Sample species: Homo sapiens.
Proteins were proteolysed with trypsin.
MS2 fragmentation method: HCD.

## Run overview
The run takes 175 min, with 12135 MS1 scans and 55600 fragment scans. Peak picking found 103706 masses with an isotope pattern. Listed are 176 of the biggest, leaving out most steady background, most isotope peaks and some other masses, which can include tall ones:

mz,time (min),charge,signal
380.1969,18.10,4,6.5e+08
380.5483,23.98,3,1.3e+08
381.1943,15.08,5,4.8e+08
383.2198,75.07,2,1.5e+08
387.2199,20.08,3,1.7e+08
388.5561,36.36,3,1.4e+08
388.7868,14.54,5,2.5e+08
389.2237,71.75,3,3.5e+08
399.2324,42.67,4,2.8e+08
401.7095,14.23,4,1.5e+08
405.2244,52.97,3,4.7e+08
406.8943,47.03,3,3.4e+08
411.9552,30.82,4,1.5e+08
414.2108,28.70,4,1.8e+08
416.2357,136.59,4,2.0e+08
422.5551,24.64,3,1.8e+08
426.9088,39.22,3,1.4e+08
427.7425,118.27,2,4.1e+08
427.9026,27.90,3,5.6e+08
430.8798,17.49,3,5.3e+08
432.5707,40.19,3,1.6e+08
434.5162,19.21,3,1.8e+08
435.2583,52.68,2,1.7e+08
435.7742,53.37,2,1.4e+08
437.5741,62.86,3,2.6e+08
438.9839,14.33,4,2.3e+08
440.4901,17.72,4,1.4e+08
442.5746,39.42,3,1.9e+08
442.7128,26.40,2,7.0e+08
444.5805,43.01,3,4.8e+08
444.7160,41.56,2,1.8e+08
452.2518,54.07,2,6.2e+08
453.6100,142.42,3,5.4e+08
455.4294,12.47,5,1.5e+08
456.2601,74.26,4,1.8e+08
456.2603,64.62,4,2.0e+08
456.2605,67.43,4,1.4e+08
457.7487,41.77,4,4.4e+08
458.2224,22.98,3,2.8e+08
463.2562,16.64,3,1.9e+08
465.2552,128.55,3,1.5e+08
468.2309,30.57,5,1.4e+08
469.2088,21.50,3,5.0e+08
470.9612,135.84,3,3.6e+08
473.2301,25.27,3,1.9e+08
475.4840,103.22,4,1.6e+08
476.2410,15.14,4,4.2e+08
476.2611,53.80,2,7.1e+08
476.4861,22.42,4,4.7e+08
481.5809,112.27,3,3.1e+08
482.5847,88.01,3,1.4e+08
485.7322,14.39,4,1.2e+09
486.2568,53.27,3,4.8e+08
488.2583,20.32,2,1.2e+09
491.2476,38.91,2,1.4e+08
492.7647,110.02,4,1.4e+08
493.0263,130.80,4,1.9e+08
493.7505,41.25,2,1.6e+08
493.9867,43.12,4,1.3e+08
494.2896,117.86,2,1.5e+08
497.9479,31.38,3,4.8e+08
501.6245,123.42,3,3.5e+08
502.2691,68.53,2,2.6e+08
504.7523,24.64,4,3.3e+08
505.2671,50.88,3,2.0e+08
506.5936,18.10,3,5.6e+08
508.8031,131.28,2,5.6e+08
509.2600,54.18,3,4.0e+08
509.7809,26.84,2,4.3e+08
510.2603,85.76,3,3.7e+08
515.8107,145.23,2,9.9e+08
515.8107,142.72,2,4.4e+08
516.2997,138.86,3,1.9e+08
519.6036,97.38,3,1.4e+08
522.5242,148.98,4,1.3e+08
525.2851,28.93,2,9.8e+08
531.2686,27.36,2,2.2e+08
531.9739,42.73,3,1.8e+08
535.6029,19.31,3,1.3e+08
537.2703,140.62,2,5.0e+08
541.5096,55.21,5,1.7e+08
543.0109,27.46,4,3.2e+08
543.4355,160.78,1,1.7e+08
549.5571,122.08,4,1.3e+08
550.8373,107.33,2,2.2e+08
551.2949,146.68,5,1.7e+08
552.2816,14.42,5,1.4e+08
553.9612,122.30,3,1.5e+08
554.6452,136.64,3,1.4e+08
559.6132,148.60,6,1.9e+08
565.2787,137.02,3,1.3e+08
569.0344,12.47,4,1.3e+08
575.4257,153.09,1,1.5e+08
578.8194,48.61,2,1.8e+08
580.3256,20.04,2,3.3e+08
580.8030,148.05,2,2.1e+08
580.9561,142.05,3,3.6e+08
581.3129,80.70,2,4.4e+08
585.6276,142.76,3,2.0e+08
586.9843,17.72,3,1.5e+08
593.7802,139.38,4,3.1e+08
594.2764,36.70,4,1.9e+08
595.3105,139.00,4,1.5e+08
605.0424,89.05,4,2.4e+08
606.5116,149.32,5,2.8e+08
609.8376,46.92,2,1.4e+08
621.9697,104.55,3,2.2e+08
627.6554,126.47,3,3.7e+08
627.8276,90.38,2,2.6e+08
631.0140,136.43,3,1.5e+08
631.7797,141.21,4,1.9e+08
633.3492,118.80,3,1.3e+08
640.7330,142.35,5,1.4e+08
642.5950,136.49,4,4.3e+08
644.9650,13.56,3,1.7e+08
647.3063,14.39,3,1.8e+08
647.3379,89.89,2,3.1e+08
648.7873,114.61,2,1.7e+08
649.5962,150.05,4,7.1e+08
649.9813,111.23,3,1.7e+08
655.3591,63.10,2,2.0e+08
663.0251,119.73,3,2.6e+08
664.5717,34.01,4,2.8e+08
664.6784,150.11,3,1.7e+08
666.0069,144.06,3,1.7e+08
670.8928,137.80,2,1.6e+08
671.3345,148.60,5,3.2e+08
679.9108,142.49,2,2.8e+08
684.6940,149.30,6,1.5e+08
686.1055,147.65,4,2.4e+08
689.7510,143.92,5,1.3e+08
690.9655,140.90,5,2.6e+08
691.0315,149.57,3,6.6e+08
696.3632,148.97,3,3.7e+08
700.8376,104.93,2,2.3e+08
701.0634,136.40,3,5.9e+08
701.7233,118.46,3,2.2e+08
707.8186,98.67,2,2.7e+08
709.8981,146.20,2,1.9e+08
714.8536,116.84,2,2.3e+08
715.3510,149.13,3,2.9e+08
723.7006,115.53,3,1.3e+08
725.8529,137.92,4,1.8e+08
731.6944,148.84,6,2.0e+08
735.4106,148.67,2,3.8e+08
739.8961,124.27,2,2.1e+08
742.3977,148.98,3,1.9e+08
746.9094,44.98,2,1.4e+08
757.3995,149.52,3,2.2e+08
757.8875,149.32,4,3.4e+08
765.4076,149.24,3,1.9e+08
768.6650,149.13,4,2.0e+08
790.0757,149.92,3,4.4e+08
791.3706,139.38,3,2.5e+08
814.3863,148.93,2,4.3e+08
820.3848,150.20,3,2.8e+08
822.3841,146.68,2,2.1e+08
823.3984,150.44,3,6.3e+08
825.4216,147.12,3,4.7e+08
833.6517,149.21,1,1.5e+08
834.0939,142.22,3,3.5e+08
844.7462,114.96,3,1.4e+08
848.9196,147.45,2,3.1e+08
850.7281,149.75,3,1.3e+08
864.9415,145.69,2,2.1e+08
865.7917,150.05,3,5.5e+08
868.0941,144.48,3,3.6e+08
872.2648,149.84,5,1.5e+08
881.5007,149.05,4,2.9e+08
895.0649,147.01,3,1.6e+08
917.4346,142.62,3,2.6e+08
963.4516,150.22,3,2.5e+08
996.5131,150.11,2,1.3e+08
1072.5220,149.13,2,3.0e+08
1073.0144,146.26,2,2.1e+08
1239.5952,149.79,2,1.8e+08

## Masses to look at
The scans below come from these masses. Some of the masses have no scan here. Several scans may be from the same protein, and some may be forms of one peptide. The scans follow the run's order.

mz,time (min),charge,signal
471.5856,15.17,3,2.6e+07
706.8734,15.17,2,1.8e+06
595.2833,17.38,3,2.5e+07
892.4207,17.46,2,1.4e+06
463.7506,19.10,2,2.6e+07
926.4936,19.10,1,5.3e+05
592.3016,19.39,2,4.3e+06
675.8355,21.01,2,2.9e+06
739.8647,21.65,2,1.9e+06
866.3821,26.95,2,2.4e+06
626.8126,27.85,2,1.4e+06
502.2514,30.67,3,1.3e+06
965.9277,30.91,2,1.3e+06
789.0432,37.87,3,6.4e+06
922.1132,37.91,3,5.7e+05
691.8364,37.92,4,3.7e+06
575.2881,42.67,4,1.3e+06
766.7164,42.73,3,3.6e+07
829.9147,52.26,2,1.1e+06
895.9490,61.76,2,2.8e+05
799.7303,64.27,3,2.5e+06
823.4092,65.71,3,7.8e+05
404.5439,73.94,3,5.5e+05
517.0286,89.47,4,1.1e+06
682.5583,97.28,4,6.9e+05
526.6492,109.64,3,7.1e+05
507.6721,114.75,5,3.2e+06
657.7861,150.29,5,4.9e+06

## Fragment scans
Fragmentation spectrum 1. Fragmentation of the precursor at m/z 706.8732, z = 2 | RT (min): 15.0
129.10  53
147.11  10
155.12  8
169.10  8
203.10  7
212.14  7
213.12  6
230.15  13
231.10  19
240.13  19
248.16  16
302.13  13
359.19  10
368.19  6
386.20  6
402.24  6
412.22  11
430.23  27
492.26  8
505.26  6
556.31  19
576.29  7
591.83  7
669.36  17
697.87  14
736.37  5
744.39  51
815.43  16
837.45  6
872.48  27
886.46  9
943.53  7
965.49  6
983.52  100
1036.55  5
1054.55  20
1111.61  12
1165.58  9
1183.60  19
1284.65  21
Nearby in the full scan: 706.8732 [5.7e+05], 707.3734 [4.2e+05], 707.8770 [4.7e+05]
Top candidate: KTEAPAAPAAQETK
Reliability: 0.99
From: Brain acid soluble protein 1 (BASP1, P80723)
Marked peaks: 129.10 is y1-H2O, 147.11 is y1, 169.10 is AP internal, 203.10 is TE-CO internal, 212.14 is b2-H2O, 213.12 is b2-NH3, 230.15 is b2, 231.10 is TE internal, 240.13 is APA internal, 248.16 is y2, 302.13 is TEA internal, 359.19 is b3, 368.19 is PAAQ internal, 402.24 is a4, 412.22 is b4-H2O, 430.23 is b4, 492.26 is y10 2+, 505.26 is y4, 576.29 is y5, 669.36 is b7, 697.87 is precursor-H2O 2+, 744.39 is y7, 815.43 is y8, 837.45 is b9, 886.46 is y9, 983.52 is y10, 1036.55 is b11, 1054.55 is y11, 1165.58 is b12, 1183.60 is y12, 1284.65 is y13

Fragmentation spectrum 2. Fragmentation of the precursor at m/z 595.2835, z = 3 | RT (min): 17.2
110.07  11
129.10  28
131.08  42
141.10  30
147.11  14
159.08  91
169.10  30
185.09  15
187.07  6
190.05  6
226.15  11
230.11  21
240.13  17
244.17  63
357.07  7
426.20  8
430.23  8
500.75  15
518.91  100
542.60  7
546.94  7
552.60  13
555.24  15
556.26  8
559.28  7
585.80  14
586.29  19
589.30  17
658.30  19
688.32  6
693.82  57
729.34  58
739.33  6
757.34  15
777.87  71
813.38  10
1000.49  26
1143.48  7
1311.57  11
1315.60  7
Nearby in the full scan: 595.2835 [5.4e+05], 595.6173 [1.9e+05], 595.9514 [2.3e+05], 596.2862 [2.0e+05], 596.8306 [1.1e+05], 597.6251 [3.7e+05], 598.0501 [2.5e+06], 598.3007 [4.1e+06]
Top candidate: SAAPAAGEEPSKEEGEPK
Reliability: 0.99
From: Brain acid soluble protein 1 (BASP1, P80723)
Marked peaks: 129.10 is y1-H2O, 131.08 is a2, 141.10 is AP-CO internal, 147.11 is y1, 159.08 is b2, 169.10 is AP internal, 185.09 is PS internal, 187.07 is GE internal, 226.15 is y2-H2O, 230.11 is b3, 240.13 is AAP internal, 244.17 is y2, 426.20 is PAAGE internal, 430.23 is y4, 500.75 is y9 2+, 518.91 is y15 3+, 542.60 is y16 3+, 555.24 is PAAGEE internal, 556.26 is y10-H2O 2+, 559.28 is y5, 658.30 is y12 2+, 688.32 is y6, 693.82 is y13 2+, 729.34 is y14 2+, 777.87 is y15 2+, 813.38 is y16 2+, 1000.49 is y9, 1315.60 is y12

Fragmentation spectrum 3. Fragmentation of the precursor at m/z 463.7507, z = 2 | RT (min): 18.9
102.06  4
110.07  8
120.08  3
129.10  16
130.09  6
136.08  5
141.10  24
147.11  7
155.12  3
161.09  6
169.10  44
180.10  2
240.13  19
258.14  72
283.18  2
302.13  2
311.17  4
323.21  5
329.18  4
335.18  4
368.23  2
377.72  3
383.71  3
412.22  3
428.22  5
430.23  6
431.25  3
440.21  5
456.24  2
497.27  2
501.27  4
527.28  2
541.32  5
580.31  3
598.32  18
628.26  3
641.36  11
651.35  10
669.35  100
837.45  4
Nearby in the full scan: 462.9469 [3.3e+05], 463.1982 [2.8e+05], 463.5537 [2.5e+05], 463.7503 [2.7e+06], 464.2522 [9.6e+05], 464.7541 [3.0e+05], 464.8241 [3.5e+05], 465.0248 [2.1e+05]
Compared with scan 1, the neutral mass is about 486.25 Da lighter. Shared peaks include scan 1's b4, b7 and b9. Shifted by that mass: scan 1's y7 to 258.14 (y3 here), y8 to 329.18 (y4 here), y10 to 497.27 (y6 here).
Top candidate: KTEAPAAPAA
Reliability: 0.99
From: Brain acid soluble protein 1 (BASP1, P80723)
Marked peaks: 102.06 is imm E, 141.10 is AP-CO internal, 161.09 is y2, 169.10 is AP internal, 240.13 is y3-H2O, 258.14 is y3, 302.13 is TEA internal, 311.17 is y4-H2O, 329.18 is y4, 335.18 is b7 2+, 383.71 is b8 2+, 412.22 is b4-H2O, 430.23 is b4, 497.27 is y6, 527.28 is b5, 580.31 is b6-H2O, 598.32 is b6, 641.36 is a7, 651.35 is b7-H2O, 669.35 is b7, 837.45 is b9

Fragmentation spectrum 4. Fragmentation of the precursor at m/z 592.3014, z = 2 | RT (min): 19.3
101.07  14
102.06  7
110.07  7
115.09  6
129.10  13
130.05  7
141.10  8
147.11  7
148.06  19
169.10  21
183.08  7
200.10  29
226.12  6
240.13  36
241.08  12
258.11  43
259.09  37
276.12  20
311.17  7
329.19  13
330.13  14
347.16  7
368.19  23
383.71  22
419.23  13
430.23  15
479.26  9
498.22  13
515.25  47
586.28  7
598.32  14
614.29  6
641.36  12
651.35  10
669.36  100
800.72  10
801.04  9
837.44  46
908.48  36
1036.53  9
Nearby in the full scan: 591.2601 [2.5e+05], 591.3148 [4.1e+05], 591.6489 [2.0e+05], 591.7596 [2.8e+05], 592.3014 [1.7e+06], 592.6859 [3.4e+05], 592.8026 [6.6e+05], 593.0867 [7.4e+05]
Compared with scan 1, this peptide measures about 229.14 Da lighter. The peaks in common include scan 1's b4, b7, b9 and b11. Moved by the same mass: that scan's y4 to 276.12 (y2 here), y5 to 347.16 (y3 here), y7 to 515.25 (y5 here), y8 to 586.28 (y6 here).
Top candidate: KTEAPAAPAAQE
Reliability: 0.99
From: Brain acid soluble protein 1 (BASP1, P80723)
Marked peaks: 101.07 is imm Q, 102.06 is imm E, 130.05 is y1-H2O, 141.10 is AP-CO internal, 148.06 is y1, 169.10 is AP internal, 200.10 is AQ internal, 240.13 is APA internal, 258.11 is y2-H2O, 259.09 is y2-NH3, 276.12 is y2, 311.17 is APAA internal, 330.13 is y3-NH3, 347.16 is y3, 368.19 is PAAQ internal, 383.71 is b8 2+, 419.23 is b9 2+, 430.23 is b4, 479.26 is PAAPAA internal, 498.22 is y5-NH3, 515.25 is y5, 586.28 is y6, 598.32 is b6, 641.36 is a7, 651.35 is b7-H2O, 669.36 is b7, 837.44 is b9, 908.48 is b10, 1036.53 is b11

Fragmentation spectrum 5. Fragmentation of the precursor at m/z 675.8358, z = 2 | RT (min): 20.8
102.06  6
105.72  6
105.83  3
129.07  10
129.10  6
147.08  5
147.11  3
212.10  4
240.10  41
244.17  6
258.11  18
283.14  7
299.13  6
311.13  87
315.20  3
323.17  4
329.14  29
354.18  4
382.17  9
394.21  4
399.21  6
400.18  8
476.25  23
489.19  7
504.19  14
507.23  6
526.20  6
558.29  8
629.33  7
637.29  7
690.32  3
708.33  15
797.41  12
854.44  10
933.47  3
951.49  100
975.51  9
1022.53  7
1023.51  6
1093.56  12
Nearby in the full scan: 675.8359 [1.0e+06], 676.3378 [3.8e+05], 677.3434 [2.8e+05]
Top candidate: EQAAPGPAAGGEAPK
Reliability: 0.99
From: Brain acid soluble protein 1 (BASP1, P80723)
Marked peaks: 102.06 is a1, 129.07 is AG internal, 129.10 is y1-H2O, 147.11 is y1, 240.10 is b2-H2O, 244.17 is y2, 258.11 is b2, 311.13 is b3-H2O, 315.20 is y3, 323.17 is APGP internal, 329.14 is b3, 354.18 is PAAGG internal, 382.17 is b4-H2O, 394.21 is PGPAA internal, 399.21 is y9 2+, 400.18 is b4, 476.25 is y11 2+, 558.29 is y6, 629.33 is y7, 797.41 is y9, 854.44 is y10, 933.47 is y11-H2O, 951.49 is y11, 1022.53 is y12, 1093.56 is y13

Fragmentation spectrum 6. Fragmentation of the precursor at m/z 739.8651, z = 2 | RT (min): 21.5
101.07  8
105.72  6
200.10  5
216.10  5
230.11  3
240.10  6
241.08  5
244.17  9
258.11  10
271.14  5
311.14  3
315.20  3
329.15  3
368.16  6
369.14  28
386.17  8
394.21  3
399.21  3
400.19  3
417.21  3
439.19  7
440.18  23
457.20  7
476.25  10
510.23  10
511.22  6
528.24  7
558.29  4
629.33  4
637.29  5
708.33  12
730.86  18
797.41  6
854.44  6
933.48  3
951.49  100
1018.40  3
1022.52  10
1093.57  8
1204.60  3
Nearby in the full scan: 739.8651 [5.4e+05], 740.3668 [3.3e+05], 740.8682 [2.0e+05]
Against scan 5, this peptide measures about 128.06 Da heavier. Recurring here: scan 5's y7, y9, y9 2+, y10, y11, y11 2+, y12 and y13. Shifted by that mass: scan 5's b2 to 386.17 (b3 here), b3 to 457.20 (b4 here), b4 to 528.24 (b5 here).
Top candidate: QEQAAPGPAAGGEAPK
Reliability: 0.99
From: Brain acid soluble protein 1 (BASP1, P80723)
Marked peaks: 101.07 is a1, 200.10 is QA internal, 230.11 is a2, 240.10 is b2-H2O, 241.08 is b2-NH3, 244.17 is y2, 258.11 is b2, 271.14 is QAA internal, 311.14 is EQA-H2O internal, 315.20 is y3, 329.15 is EQA internal, 368.16 is b3-H2O, 369.14 is b3-NH3, 386.17 is b3, 394.21 is PGPAA internal, 399.21 is y9 2+, 400.19 is EQAA internal, 439.19 is b4-H2O, 440.18 is b4-NH3, 457.20 is b4, 476.25 is y11 2+, 510.23 is b5-H2O, 511.22 is b5-NH3, 528.24 is b5, 558.29 is y6, 629.33 is y7, 730.86 is precursor-H2O 2+, 797.41 is y9, 854.44 is y10, 933.48 is y11-H2O, 951.49 is y11, 1022.52 is y12, 1093.57 is y13, 1204.60 is y14-NH3

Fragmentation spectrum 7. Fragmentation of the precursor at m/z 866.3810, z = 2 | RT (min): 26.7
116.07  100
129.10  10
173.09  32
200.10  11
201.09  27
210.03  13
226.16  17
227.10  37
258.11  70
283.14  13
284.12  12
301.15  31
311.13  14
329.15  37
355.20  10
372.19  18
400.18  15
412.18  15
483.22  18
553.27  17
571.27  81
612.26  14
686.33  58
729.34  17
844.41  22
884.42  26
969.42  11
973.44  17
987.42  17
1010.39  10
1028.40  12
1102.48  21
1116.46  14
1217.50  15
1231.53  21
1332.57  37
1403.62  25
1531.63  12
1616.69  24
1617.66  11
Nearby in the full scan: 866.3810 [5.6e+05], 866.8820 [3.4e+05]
Top candidate: AEGAATEEEGTPKESEP
Reliability: 0.99
From: Brain acid soluble protein 1 (BASP1, P80723)
Marked peaks: 116.07 is y1, 173.09 is a2, 200.10 is GAA internal, 201.09 is b2, 226.16 is PK internal, 227.10 is y2-H2O, 258.11 is b3, 301.15 is a4, 311.13 is b4-H2O, 329.15 is b4, 355.20 is PKE internal, 372.19 is a5, 400.18 is b5, 483.22 is b6-H2O, 571.27 is y5-H2O, 612.26 is b7-H2O, 686.33 is y6, 844.41 is y8, 973.44 is y9, 1102.48 is y10, 1231.53 is y11, 1332.57 is y12, 1403.62 is y13, 1616.69 is b16

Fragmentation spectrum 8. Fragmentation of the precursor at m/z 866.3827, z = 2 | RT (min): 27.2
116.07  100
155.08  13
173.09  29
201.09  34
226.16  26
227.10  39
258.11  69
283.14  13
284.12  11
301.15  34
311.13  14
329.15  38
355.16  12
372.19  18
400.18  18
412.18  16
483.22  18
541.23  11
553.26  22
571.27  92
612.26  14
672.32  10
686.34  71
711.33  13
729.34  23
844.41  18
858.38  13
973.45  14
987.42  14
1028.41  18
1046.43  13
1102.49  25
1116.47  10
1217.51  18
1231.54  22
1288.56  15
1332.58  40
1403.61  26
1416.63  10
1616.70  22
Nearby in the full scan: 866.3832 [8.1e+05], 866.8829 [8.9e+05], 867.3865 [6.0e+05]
Same precursor as scan 7. Shared peaks include that scan's y1, y6, y8, y9, y10, y11, y12 and y13.
Top candidate: AEGAATEEEGTPKESEP
Reliability: 0.99
From: Brain acid soluble protein 1 (BASP1, P80723)
Marked peaks: 116.07 is y1, 173.09 is a2, 201.09 is b2, 226.16 is PK internal, 227.10 is y2-H2O, 258.11 is b3, 301.15 is a4, 311.13 is b4-H2O, 329.15 is b4, 372.19 is a5, 400.18 is b5, 483.22 is b6-H2O, 571.27 is y5-H2O, 612.26 is b7-H2O, 686.34 is y6, 844.41 is y8, 973.45 is y9, 1028.41 is b11-H2O, 1046.43 is b11, 1102.49 is y10, 1231.54 is y11, 1332.58 is y12, 1403.61 is y13, 1616.70 is b16

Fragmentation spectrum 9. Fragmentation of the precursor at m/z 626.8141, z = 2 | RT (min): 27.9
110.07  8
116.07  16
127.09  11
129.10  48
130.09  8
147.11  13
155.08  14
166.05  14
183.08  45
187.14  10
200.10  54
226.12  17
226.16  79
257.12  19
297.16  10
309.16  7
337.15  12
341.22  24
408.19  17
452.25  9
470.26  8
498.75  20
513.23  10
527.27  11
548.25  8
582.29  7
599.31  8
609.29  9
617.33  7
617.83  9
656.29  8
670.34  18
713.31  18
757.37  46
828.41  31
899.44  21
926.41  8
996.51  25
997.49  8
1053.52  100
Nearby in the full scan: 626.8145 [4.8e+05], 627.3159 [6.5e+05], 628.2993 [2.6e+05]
Top candidate: AQGPAASAEEPKP
Reliability: 0.99
From: Brain acid soluble protein 1 (BASP1, P80723)
Marked peaks: 116.07 is y1, 127.09 is GP-CO internal, 155.08 is GP internal, 183.08 is b2-NH3, 200.10 is b2, 226.12 is GPA internal, 226.16 is y2-H2O, 257.12 is b3, 297.16 is GPAA internal, 337.15 is b4-NH3, 341.22 is y3, 408.19 is b5-NH3, 452.25 is y4-H2O, 470.26 is y4, 498.75 is y10 2+, 527.27 is y11 2+, 582.29 is y5-NH3, 599.31 is y5, 670.34 is y6, 757.37 is y7, 828.41 is y8, 899.44 is y9, 996.51 is y10, 1053.52 is y11

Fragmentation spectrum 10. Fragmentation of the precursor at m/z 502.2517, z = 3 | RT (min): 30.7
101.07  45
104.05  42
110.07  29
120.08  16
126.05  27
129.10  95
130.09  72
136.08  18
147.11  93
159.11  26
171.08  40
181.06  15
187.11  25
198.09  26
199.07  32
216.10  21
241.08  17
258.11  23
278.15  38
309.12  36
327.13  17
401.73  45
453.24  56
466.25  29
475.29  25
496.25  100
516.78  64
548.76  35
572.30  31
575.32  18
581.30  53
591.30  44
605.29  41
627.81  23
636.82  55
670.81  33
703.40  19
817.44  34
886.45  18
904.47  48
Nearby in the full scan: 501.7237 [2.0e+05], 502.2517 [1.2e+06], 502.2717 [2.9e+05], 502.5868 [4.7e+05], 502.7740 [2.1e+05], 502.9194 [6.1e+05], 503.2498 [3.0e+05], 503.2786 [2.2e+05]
Top candidate: QSQETEARPSIMK
Reliability: 0.99
From: Zinc finger protein 638 (ZNF638, Q14966)
Marked peaks: 101.07 is a1, 104.05 is imm M, 129.10 is y1-H2O, 130.09 is y1-NH3, 147.11 is y1, 198.09 is b2-H2O, 199.07 is b2-NH3, 216.10 is b2, 258.11 is QE internal, 278.15 is y2, 327.13 is b3-NH3, 401.73 is y7 2+, 466.25 is y8 2+, 496.25 is precursor-H2O 3+, 516.78 is y9 2+, 548.76 is b10-H2O 2+, 572.30 is y10-H2O 2+, 575.32 is y5, 581.30 is y10 2+, 605.29 is b11-H2O 2+, 636.82 is y11-NH3 2+, 670.81 is b12-H2O 2+

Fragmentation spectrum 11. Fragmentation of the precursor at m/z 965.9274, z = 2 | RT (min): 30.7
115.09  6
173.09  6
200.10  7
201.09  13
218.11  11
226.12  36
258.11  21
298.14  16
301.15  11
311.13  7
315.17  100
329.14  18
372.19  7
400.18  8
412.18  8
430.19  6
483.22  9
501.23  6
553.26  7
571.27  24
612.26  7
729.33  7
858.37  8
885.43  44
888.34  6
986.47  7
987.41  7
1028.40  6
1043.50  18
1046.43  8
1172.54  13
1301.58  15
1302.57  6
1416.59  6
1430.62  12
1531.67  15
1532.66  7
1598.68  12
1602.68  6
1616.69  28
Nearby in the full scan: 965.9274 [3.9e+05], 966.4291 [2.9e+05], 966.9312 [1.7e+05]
Relative to scan 8, this peptide measures about 199.09 Da heavier. Shared peaks include scan 8's b2, b3, b4, b5, b11 and b16. Shifted by that mass: that scan's y1 to 315.17 (y3 here), y6 to 885.43 (y8 here), y8 to 1043.50 (y10 here), y9 to 1172.54 (y11 here), y10 to 1301.58 (y12 here).
Top candidate: AEGAATEEEGTPKESEPQA
Reliability: 0.99
From: Brain acid soluble protein 1 (BASP1, P80723)
Marked peaks: 173.09 is a2, 200.10 is y2-H2O, 201.09 is b2, 218.11 is y2, 226.12 is PQ internal, 258.11 is b3, 298.14 is y3-NH3, 301.15 is a4, 311.13 is b4-H2O, 315.17 is y3, 329.14 is b4, 372.19 is a5, 400.18 is b5, 483.22 is b6-H2O, 501.23 is b6, 571.27 is PKESE internal, 612.26 is b7-H2O, 885.43 is y8, 986.47 is y9, 1043.50 is y10, 1046.43 is b11, 1172.54 is y11, 1301.58 is y12, 1430.62 is y13, 1531.67 is y14, 1598.68 is b16-H2O, 1616.69 is b16

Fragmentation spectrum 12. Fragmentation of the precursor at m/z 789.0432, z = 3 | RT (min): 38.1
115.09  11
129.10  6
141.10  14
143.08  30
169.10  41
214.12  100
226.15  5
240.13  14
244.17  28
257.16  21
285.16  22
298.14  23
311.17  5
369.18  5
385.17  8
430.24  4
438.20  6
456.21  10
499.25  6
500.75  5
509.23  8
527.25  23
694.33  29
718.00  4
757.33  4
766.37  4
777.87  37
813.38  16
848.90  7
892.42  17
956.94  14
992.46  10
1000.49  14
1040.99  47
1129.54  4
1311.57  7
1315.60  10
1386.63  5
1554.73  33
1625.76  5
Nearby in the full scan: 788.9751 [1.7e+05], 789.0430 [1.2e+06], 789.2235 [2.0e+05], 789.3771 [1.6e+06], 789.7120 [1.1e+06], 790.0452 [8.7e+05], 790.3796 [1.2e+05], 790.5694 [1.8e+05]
Compared with scan 2, this peptide measures about 581.28 Da heavier. Recurring here: scan 2's y2, y9, y9 2+, y12, y15 2+ and y16 2+.
Top candidate: AAAAPAESAAPAAGEEPSKEEGEPK
Reliability: 0.99
From: Brain acid soluble protein 1 (BASP1, P80723)
Marked peaks: 115.09 is a2, 129.10 is y1-H2O, 141.10 is AP-CO internal, 143.08 is b2, 169.10 is AP internal, 214.12 is b3, 226.15 is y2-H2O, 240.13 is AAP internal, 244.17 is y2, 257.16 is a4, 285.16 is b4, 298.14 is PAE internal, 311.17 is AAAP internal, 369.18 is APAE internal, 385.17 is PAES internal, 456.21 is PAESA internal, 500.75 is y9 2+, 527.25 is PAESAA internal, 718.00 is y22 3+, 777.87 is y15 2+, 813.38 is y16 2+, 848.90 is y17 2+, 892.42 is y18 2+, 956.94 is y19 2+, 992.46 is y20 2+, 1000.49 is y9, 1040.99 is y21 2+, 1129.54 is y10, 1315.60 is y12, 1386.63 is y13, 1554.73 is y15, 1625.76 is y16

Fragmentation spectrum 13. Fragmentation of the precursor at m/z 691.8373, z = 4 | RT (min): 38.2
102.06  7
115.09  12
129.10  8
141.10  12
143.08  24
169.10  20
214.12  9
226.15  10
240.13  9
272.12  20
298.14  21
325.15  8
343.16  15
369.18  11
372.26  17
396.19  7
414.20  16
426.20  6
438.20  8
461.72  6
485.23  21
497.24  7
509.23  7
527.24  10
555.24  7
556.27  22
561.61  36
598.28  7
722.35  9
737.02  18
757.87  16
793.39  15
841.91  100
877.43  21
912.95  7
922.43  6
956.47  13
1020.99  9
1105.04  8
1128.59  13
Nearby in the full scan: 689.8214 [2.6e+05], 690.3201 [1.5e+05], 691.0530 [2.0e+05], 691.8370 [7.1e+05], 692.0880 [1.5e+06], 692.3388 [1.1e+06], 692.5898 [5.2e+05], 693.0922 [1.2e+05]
Top candidate: AAEAAAAPAESAAPAAGEEPSKEEGEPKK
Reliability: 0.99
From: Brain acid soluble protein 1 (BASP1, P80723)
Marked peaks: 102.06 is imm E, 115.09 is a2, 129.10 is y1-H2O, 141.10 is AP-CO internal, 143.08 is b2, 169.10 is AP internal, 214.12 is AAA internal, 226.15 is PK internal, 240.13 is AAP internal, 272.12 is b3, 298.14 is PAE internal, 325.15 is b4-H2O, 343.16 is b4, 369.18 is APAE internal, 372.26 is y3, 396.19 is b5-H2O, 414.20 is b5, 426.20 is PAAGE internal, 485.23 is b6, 527.24 is PAESAA internal, 555.24 is PAAGEE internal, 556.27 is b7, 561.61 is y16 3+, 722.35 is y13 2+, 737.02 is y22 3+, 757.87 is y14 2+, 793.39 is y15 2+, 841.91 is y16 2+, 877.43 is y17 2+, 912.95 is y18 2+, 922.43 is b11-H2O, 956.47 is y19 2+, 1020.99 is y20 2+, 1105.04 is y22 2+, 1128.59 is y10

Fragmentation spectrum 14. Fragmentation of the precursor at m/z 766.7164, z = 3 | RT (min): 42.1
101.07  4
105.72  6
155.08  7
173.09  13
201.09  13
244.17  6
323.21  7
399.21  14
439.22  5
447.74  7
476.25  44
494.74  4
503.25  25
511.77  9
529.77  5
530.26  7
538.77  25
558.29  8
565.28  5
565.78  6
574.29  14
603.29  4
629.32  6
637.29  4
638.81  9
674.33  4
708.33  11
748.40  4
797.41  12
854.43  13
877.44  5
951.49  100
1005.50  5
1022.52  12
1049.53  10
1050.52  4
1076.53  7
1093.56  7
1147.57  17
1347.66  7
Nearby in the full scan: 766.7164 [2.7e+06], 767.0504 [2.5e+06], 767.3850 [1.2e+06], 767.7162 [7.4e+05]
Compared with scan 6, this peptide measures about 819.41 Da heavier. Recurring here: scan 6's y7, y9, y9 2+, y10, y11, y11 2+, y12 and y13. Shifted by that mass: scan 6's b5 to 1347.66 (b13 here).
Top candidate: AEPPKAPEQEQAAPGPAAGGEAPK
Reliability: 0.85
From: Brain acid soluble protein 1 (BASP1, P80723)
Marked peaks: 101.07 is imm Q, 155.08 is PG internal, 173.09 is a2, 201.09 is b2, 244.17 is y2, 323.21 is PPK internal, 399.21 is y9 2+, 476.25 is y11 2+, 503.25 is y12-NH3 2+, 511.77 is y12 2+, 530.26 is b10-H2O 2+, 538.77 is y13-NH3 2+, 558.29 is y6, 603.29 is b11 2+, 629.32 is y7, 638.81 is b12 2+, 674.33 is b13 2+, 797.41 is y9, 854.43 is y10, 951.49 is y11, 1005.50 is y12-NH3, 1022.52 is y12, 1049.53 is y22 2+, 1093.56 is y13, 1347.66 is b13

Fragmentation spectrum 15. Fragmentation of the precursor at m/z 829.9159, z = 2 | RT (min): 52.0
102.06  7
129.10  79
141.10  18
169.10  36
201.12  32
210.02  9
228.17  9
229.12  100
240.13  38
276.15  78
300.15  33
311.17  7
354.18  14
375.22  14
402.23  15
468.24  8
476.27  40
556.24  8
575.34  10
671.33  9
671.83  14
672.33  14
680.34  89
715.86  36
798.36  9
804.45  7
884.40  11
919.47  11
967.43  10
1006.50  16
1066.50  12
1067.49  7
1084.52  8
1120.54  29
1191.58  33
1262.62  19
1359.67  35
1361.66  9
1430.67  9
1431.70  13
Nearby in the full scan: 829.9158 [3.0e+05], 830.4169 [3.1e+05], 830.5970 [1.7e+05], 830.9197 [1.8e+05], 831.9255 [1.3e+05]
Top candidate: VEAPAANSDQTVTVKE
Reliability: 0.99
From: Brain acid soluble protein 1 (BASP1, P80723)
Marked peaks: 102.06 is imm E, 141.10 is AP-CO internal, 169.10 is AP internal, 201.12 is a2, 228.17 is VK internal, 229.12 is b2, 240.13 is APA internal, 276.15 is y2, 300.15 is b3, 311.17 is APAA internal, 354.18 is PAAN internal, 375.22 is y3, 468.24 is b5, 476.27 is y4, 556.24 is PAANSD internal, 575.34 is y5, 671.33 is y13-H2O 2+, 671.83 is y13-NH3 2+, 672.33 is y13-NH3 2+ M+1, 680.34 is y13 2+, 715.86 is y14 2+, 804.45 is y7, 919.47 is y8, 1006.50 is y9, 1120.54 is y10, 1191.58 is y11, 1262.62 is y12, 1359.67 is y13

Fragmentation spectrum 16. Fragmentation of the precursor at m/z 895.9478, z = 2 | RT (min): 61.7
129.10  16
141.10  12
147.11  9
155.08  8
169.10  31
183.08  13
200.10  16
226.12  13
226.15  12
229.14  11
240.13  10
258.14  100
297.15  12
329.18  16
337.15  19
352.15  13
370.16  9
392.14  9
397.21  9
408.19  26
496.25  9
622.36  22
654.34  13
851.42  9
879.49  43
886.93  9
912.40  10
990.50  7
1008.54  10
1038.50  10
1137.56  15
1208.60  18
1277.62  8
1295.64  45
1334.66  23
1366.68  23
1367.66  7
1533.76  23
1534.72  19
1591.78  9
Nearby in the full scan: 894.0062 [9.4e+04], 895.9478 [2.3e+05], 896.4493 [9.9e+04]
Against scan 9, the neutral mass is about 538.27 Da heavier. Recurring here: scan 9's b2. Shifted by that mass: scan 9's y1 to 654.34 (y7 here), y3 to 879.49 (y9 here), y4 to 1008.54 (y10 here), y6 to 1208.60 (y12 here), y7 to 1295.64 (y13 here).
Top candidate: AQGPAASAEEPKPVEAPAA
Reliability: 0.99
From: Brain acid soluble protein 1 (BASP1, P80723)
Marked peaks: 141.10 is PA-CO internal, 155.08 is GP internal, 169.10 is PA internal, 183.08 is b2-NH3, 200.10 is b2, 226.12 is GPA internal, 226.15 is PK internal, 240.13 is y3-H2O, 258.14 is y3, 297.15 is GPAA internal, 329.18 is y4, 337.15 is b4-NH3, 408.19 is b5-NH3, 496.25 is b6, 622.36 is PKPVEA internal, 654.34 is y7, 851.42 is b18 2+, 879.49 is y9, 886.93 is precursor-H2O 2+, 912.40 is b10, 1008.54 is y10, 1137.56 is b12, 1208.60 is y12, 1277.62 is y13-H2O, 1295.64 is y13, 1366.68 is y14, 1533.76 is b16, 1591.78 is y17

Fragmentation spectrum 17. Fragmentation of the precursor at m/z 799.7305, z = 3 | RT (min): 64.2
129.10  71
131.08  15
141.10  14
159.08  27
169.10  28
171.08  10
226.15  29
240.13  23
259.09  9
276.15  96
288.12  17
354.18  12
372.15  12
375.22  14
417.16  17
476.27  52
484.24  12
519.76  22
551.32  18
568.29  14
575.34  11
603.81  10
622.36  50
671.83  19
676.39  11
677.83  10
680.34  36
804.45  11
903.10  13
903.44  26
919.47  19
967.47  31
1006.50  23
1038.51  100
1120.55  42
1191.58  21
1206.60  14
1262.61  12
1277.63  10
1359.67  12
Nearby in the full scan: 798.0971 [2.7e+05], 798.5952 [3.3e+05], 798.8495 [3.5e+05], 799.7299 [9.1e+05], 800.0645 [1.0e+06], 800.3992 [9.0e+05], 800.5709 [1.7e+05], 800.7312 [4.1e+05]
Compared with scan 15, the neutral mass is about 738.35 Da heavier. Shared peaks include that scan's y7, y8, y9, y10, y11, y12, y13 and y13 2+. Moved by the same mass: scan 15's b2 to 967.47 (b9 here), b3 to 1038.51 (b10 here), b5 to 1206.60 (b12 here).
Top candidate: SAEEPKPVEAPAANSDQTVTVKE
Reliability: 0.99
From: Brain acid soluble protein 1 (BASP1, P80723)
Marked peaks: 131.08 is a2, 141.10 is AP-CO internal, 159.08 is b2, 169.10 is AP internal, 226.15 is PK internal, 240.13 is APA internal, 259.09 is EE internal, 276.15 is y2, 288.12 is b3, 354.18 is PAAN internal, 375.22 is y3, 417.16 is b4, 476.27 is y4, 484.24 is b9 2+, 519.76 is b10 2+, 551.32 is PKPVE internal, 568.29 is b11 2+, 575.34 is y5, 603.81 is b12 2+, 622.36 is PKPVEA internal, 671.83 is y13-NH3 2+, 676.39 is y6, 680.34 is y13 2+, 804.45 is y7, 919.47 is y8, 967.47 is b9, 1006.50 is y9, 1038.51 is b10, 1120.55 is y10, 1191.58 is y11, 1206.60 is b12, 1262.61 is y12, 1277.63 is b13, 1359.67 is y13

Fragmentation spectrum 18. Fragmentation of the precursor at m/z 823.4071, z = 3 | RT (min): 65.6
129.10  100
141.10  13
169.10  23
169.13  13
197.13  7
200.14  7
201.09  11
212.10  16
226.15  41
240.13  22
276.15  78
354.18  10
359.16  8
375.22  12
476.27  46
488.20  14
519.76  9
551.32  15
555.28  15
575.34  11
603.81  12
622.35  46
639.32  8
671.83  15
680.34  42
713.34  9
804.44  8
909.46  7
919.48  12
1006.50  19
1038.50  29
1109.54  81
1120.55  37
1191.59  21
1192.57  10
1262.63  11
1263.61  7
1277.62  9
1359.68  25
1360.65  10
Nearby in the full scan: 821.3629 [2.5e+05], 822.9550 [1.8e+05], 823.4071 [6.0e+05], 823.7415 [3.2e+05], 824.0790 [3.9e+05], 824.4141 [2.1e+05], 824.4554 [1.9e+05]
Against scan 17, this peptide measures about 71.03 Da heavier. Shared peaks include that scan's y7, y8, y9, y10, y11, y12, y13 and y13 2+. Moved by the same mass, divided by the ion's charge: that scan's b3 to 359.16 (b4 here), b4 to 488.20 (b5 here), b9 to 1038.50 (b10 here), b9 2+ to 519.76 (b10 2+ here), b10 to 1109.54 (b11 here).
Top candidate: ASAEEPKPVEAPAANSDQTVTVKE
Reliability: 0.99
From: Brain acid soluble protein 1 (BASP1, P80723)
Marked peaks: 141.10 is AP-CO internal, 169.10 is AP internal, 169.13 is PV-CO internal, 197.13 is PV internal, 201.09 is AE internal, 212.10 is b3-H2O, 226.15 is PK internal, 240.13 is APA internal, 276.15 is y2, 354.18 is PAAN internal, 359.16 is b4, 375.22 is y3, 476.27 is y4, 488.20 is b5, 519.76 is b10 2+, 551.32 is PKPVE internal, 555.28 is b11 2+, 575.34 is y5, 603.81 is b12 2+, 622.35 is PKPVEA internal, 639.32 is b13 2+, 671.83 is y13-NH3 2+, 680.34 is y13 2+, 713.34 is b7, 804.44 is y7, 909.46 is b9, 919.48 is y8, 1006.50 is y9, 1038.50 is b10, 1109.54 is b11, 1120.55 is y10, 1191.59 is y11, 1262.63 is y12, 1277.62 is b13, 1359.68 is y13

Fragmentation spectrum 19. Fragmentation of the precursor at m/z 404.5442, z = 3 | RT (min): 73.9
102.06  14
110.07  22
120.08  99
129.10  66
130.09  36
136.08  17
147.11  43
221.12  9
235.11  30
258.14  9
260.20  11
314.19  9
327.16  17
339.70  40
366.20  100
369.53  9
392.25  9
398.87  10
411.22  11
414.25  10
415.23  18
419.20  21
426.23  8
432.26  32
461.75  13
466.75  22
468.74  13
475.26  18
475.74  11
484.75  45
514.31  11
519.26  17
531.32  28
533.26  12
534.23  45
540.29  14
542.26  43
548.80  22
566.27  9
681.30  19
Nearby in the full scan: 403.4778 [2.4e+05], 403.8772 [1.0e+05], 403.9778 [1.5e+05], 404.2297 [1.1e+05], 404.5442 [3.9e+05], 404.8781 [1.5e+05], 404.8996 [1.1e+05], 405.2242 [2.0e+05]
Top candidate: DFRDFVREK
Reliability: 0.99
From: Inactive C-alpha-formylglycine-generating enzyme 2 (SUMF2, Q8NBJ7)
Marked peaks: 102.06 is imm E, 120.08 is imm F, 129.10 is y1-H2O, 130.09 is y1-NH3, 147.11 is y1, 235.11 is a2, 258.14 is y2-H2O, 339.70 is y5 2+, 366.20 is y8 3+, 398.87 is precursor-NH3 3+, 414.25 is y3-H2O, 415.23 is y3-NH3, 419.20 is b3, 432.26 is y3, 466.75 is y7-NH3 2+, 468.74 is b7 2+, 475.26 is y7 2+, 531.32 is y4, 533.26 is b8 2+, 534.23 is b4, 540.29 is y8-NH3 2+, 548.80 is y8 2+, 566.27 is FRDF internal, 681.30 is b5

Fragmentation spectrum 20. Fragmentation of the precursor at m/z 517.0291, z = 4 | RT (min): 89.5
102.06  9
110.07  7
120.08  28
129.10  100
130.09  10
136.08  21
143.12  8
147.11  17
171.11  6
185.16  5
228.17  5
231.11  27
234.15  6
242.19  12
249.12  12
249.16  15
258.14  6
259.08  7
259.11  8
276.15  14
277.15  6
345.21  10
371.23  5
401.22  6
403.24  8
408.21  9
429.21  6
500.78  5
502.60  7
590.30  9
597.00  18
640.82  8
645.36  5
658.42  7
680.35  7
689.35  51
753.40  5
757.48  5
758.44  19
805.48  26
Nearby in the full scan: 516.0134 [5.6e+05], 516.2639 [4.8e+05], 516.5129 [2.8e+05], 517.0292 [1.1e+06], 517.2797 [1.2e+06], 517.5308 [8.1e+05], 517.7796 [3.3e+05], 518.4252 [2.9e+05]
Top candidate: EFGLLKPTSARSGLAESSSK
Reliability: 0.90
From: Zinc finger protein 638 (ZNF638, Q14966)
Marked peaks: 102.06 is a1, 120.08 is imm F, 129.10 is y1-H2O, 130.09 is y1-NH3, 147.11 is y1, 234.15 is y2, 249.12 is a2, 258.14 is SGL internal, 259.11 is b2-H2O, 408.21 is y4, 429.21 is b4-H2O, 502.60 is y15 3+, 590.30 is y12 2+, 597.00 is y18 3+, 640.82 is y13 2+, 680.35 is y14-H2O 2+, 689.35 is y14 2+, 753.40 is y15 2+

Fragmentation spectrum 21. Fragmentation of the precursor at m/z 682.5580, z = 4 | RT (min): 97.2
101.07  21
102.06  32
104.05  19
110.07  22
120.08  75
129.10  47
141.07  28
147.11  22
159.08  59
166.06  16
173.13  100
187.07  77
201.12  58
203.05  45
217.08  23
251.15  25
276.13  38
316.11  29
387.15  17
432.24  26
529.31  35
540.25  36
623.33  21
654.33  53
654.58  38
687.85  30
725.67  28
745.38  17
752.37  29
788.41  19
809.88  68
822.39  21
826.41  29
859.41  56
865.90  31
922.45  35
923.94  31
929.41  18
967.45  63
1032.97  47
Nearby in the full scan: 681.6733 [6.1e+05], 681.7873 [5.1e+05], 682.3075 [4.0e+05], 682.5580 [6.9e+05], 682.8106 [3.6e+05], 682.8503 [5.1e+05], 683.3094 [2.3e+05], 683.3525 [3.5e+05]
Top candidate: GEEAFQMSEVDEESGLKDSEPERK isolated at M+1
Reliability: 0.99
From: Zinc finger protein 638 (ZNF638, Q14966)
Marked peaks: 101.07 is imm Q, 102.06 is imm E, 104.05 is imm M, 120.08 is imm F, 129.10 is y1-H2O, 147.11 is y1, 159.08 is a2, 187.07 is b2, 217.08 is SE internal, 276.13 is FQ internal, 316.11 is b3, 387.15 is b4, 529.31 is y4, 540.25 is y14 3+, 623.33 is y11 2+, 687.85 is y12 2+, 745.38 is y6, 752.37 is y13 2+, 809.88 is y14 2+, 859.41 is y15 2+, 923.94 is y16 2+, 967.45 is y17 2+, 1032.97 is y18 2+

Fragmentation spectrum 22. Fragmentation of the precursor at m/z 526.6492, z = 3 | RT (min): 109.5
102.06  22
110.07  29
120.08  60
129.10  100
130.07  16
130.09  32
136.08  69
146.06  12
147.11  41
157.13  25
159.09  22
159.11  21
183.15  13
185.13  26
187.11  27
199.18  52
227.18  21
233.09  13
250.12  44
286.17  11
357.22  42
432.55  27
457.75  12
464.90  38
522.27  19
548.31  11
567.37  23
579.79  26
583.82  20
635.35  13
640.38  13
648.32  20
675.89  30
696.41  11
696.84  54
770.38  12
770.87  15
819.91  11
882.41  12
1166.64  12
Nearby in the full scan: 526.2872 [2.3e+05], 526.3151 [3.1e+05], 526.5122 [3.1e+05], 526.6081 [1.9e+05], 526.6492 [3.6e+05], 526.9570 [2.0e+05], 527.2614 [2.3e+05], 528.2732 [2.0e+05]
Top candidate: ILALASFEVEKTKK isolated at M+1
Reliability: 0.90
From: Protein LZIC (LZIC, Q8WZA0)
Marked peaks: 102.06 is imm E, 120.08 is imm F, 129.10 is y1-H2O, 130.09 is y1-NH3, 147.11 is y1, 199.18 is a2, 227.18 is b2, 548.31 is y9 2+, 583.82 is y10 2+, 675.89 is y12 2+, 1166.64 is y10

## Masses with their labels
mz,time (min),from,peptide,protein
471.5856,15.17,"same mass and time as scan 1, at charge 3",KTEAPAAPAAQETK,BASP1
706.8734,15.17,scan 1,KTEAPAAPAAQETK,BASP1
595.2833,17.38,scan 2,SAAPAAGEEPSKEEGEPK,BASP1
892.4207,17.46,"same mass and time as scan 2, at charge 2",SAAPAAGEEPSKEEGEPK,BASP1
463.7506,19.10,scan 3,KTEAPAAPAA,BASP1
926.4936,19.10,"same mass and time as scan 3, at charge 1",KTEAPAAPAA,BASP1
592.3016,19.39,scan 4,KTEAPAAPAAQE,BASP1
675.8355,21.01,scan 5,EQAAPGPAAGGEAPK,BASP1
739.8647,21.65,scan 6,QEQAAPGPAAGGEAPK,BASP1
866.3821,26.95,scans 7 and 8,AEGAATEEEGTPKESEP,BASP1
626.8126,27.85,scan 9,AQGPAASAEEPKP,BASP1
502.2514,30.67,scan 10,QSQETEARPSIMK,ZNF638
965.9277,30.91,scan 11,AEGAATEEEGTPKESEPQA,BASP1
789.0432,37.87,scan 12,AAAAPAESAAPAAGEEPSKEEGEPK,BASP1
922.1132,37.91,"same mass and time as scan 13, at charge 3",AAEAAAAPAESAAPAAGEEPSKEEGEPKK,BASP1
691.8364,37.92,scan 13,AAEAAAAPAESAAPAAGEEPSKEEGEPKK,BASP1
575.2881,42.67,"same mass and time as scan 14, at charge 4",AEPPKAPEQEQAAPGPAAGGEAPK,BASP1
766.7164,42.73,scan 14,AEPPKAPEQEQAAPGPAAGGEAPK,BASP1
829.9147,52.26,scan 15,VEAPAANSDQTVTVKE,BASP1
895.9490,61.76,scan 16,AQGPAASAEEPKPVEAPAA,BASP1
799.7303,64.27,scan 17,SAEEPKPVEAPAANSDQTVTVKE,BASP1
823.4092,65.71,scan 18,ASAEEPKPVEAPAANSDQTVTVKE,BASP1
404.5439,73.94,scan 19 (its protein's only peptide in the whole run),DFRDFVREK,SUMF2 (rests on one peptide)
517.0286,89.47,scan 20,EFGLLKPTSARSGLAESSSK,ZNF638
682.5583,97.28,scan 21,GEEAFQMSEVDEESGLKDSEPERK isolated at M+1,ZNF638
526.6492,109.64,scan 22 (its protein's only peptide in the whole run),ILALASFEVEKTKK isolated at M+1,LZIC (rests on one peptide)
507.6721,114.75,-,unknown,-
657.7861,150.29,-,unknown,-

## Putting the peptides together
- Scans 1, 2, 3, 4, 5, 6, 7, 8, 9, 11, 12, 13, 14, 15, 16, 17 and 18: 16 peptides of Brain acid soluble protein 1 (BASP1, P80723). These scans cover residues 26-44, 98-163 and 199-227 of its 227 residues.
- Scans 10, 20 and 21: 3 peptides of Zinc finger protein 638 (ZNF638, Q14966). These scans cover residues 1436-1455, 1489-1501 and 1875-1898 of its 1978 residues.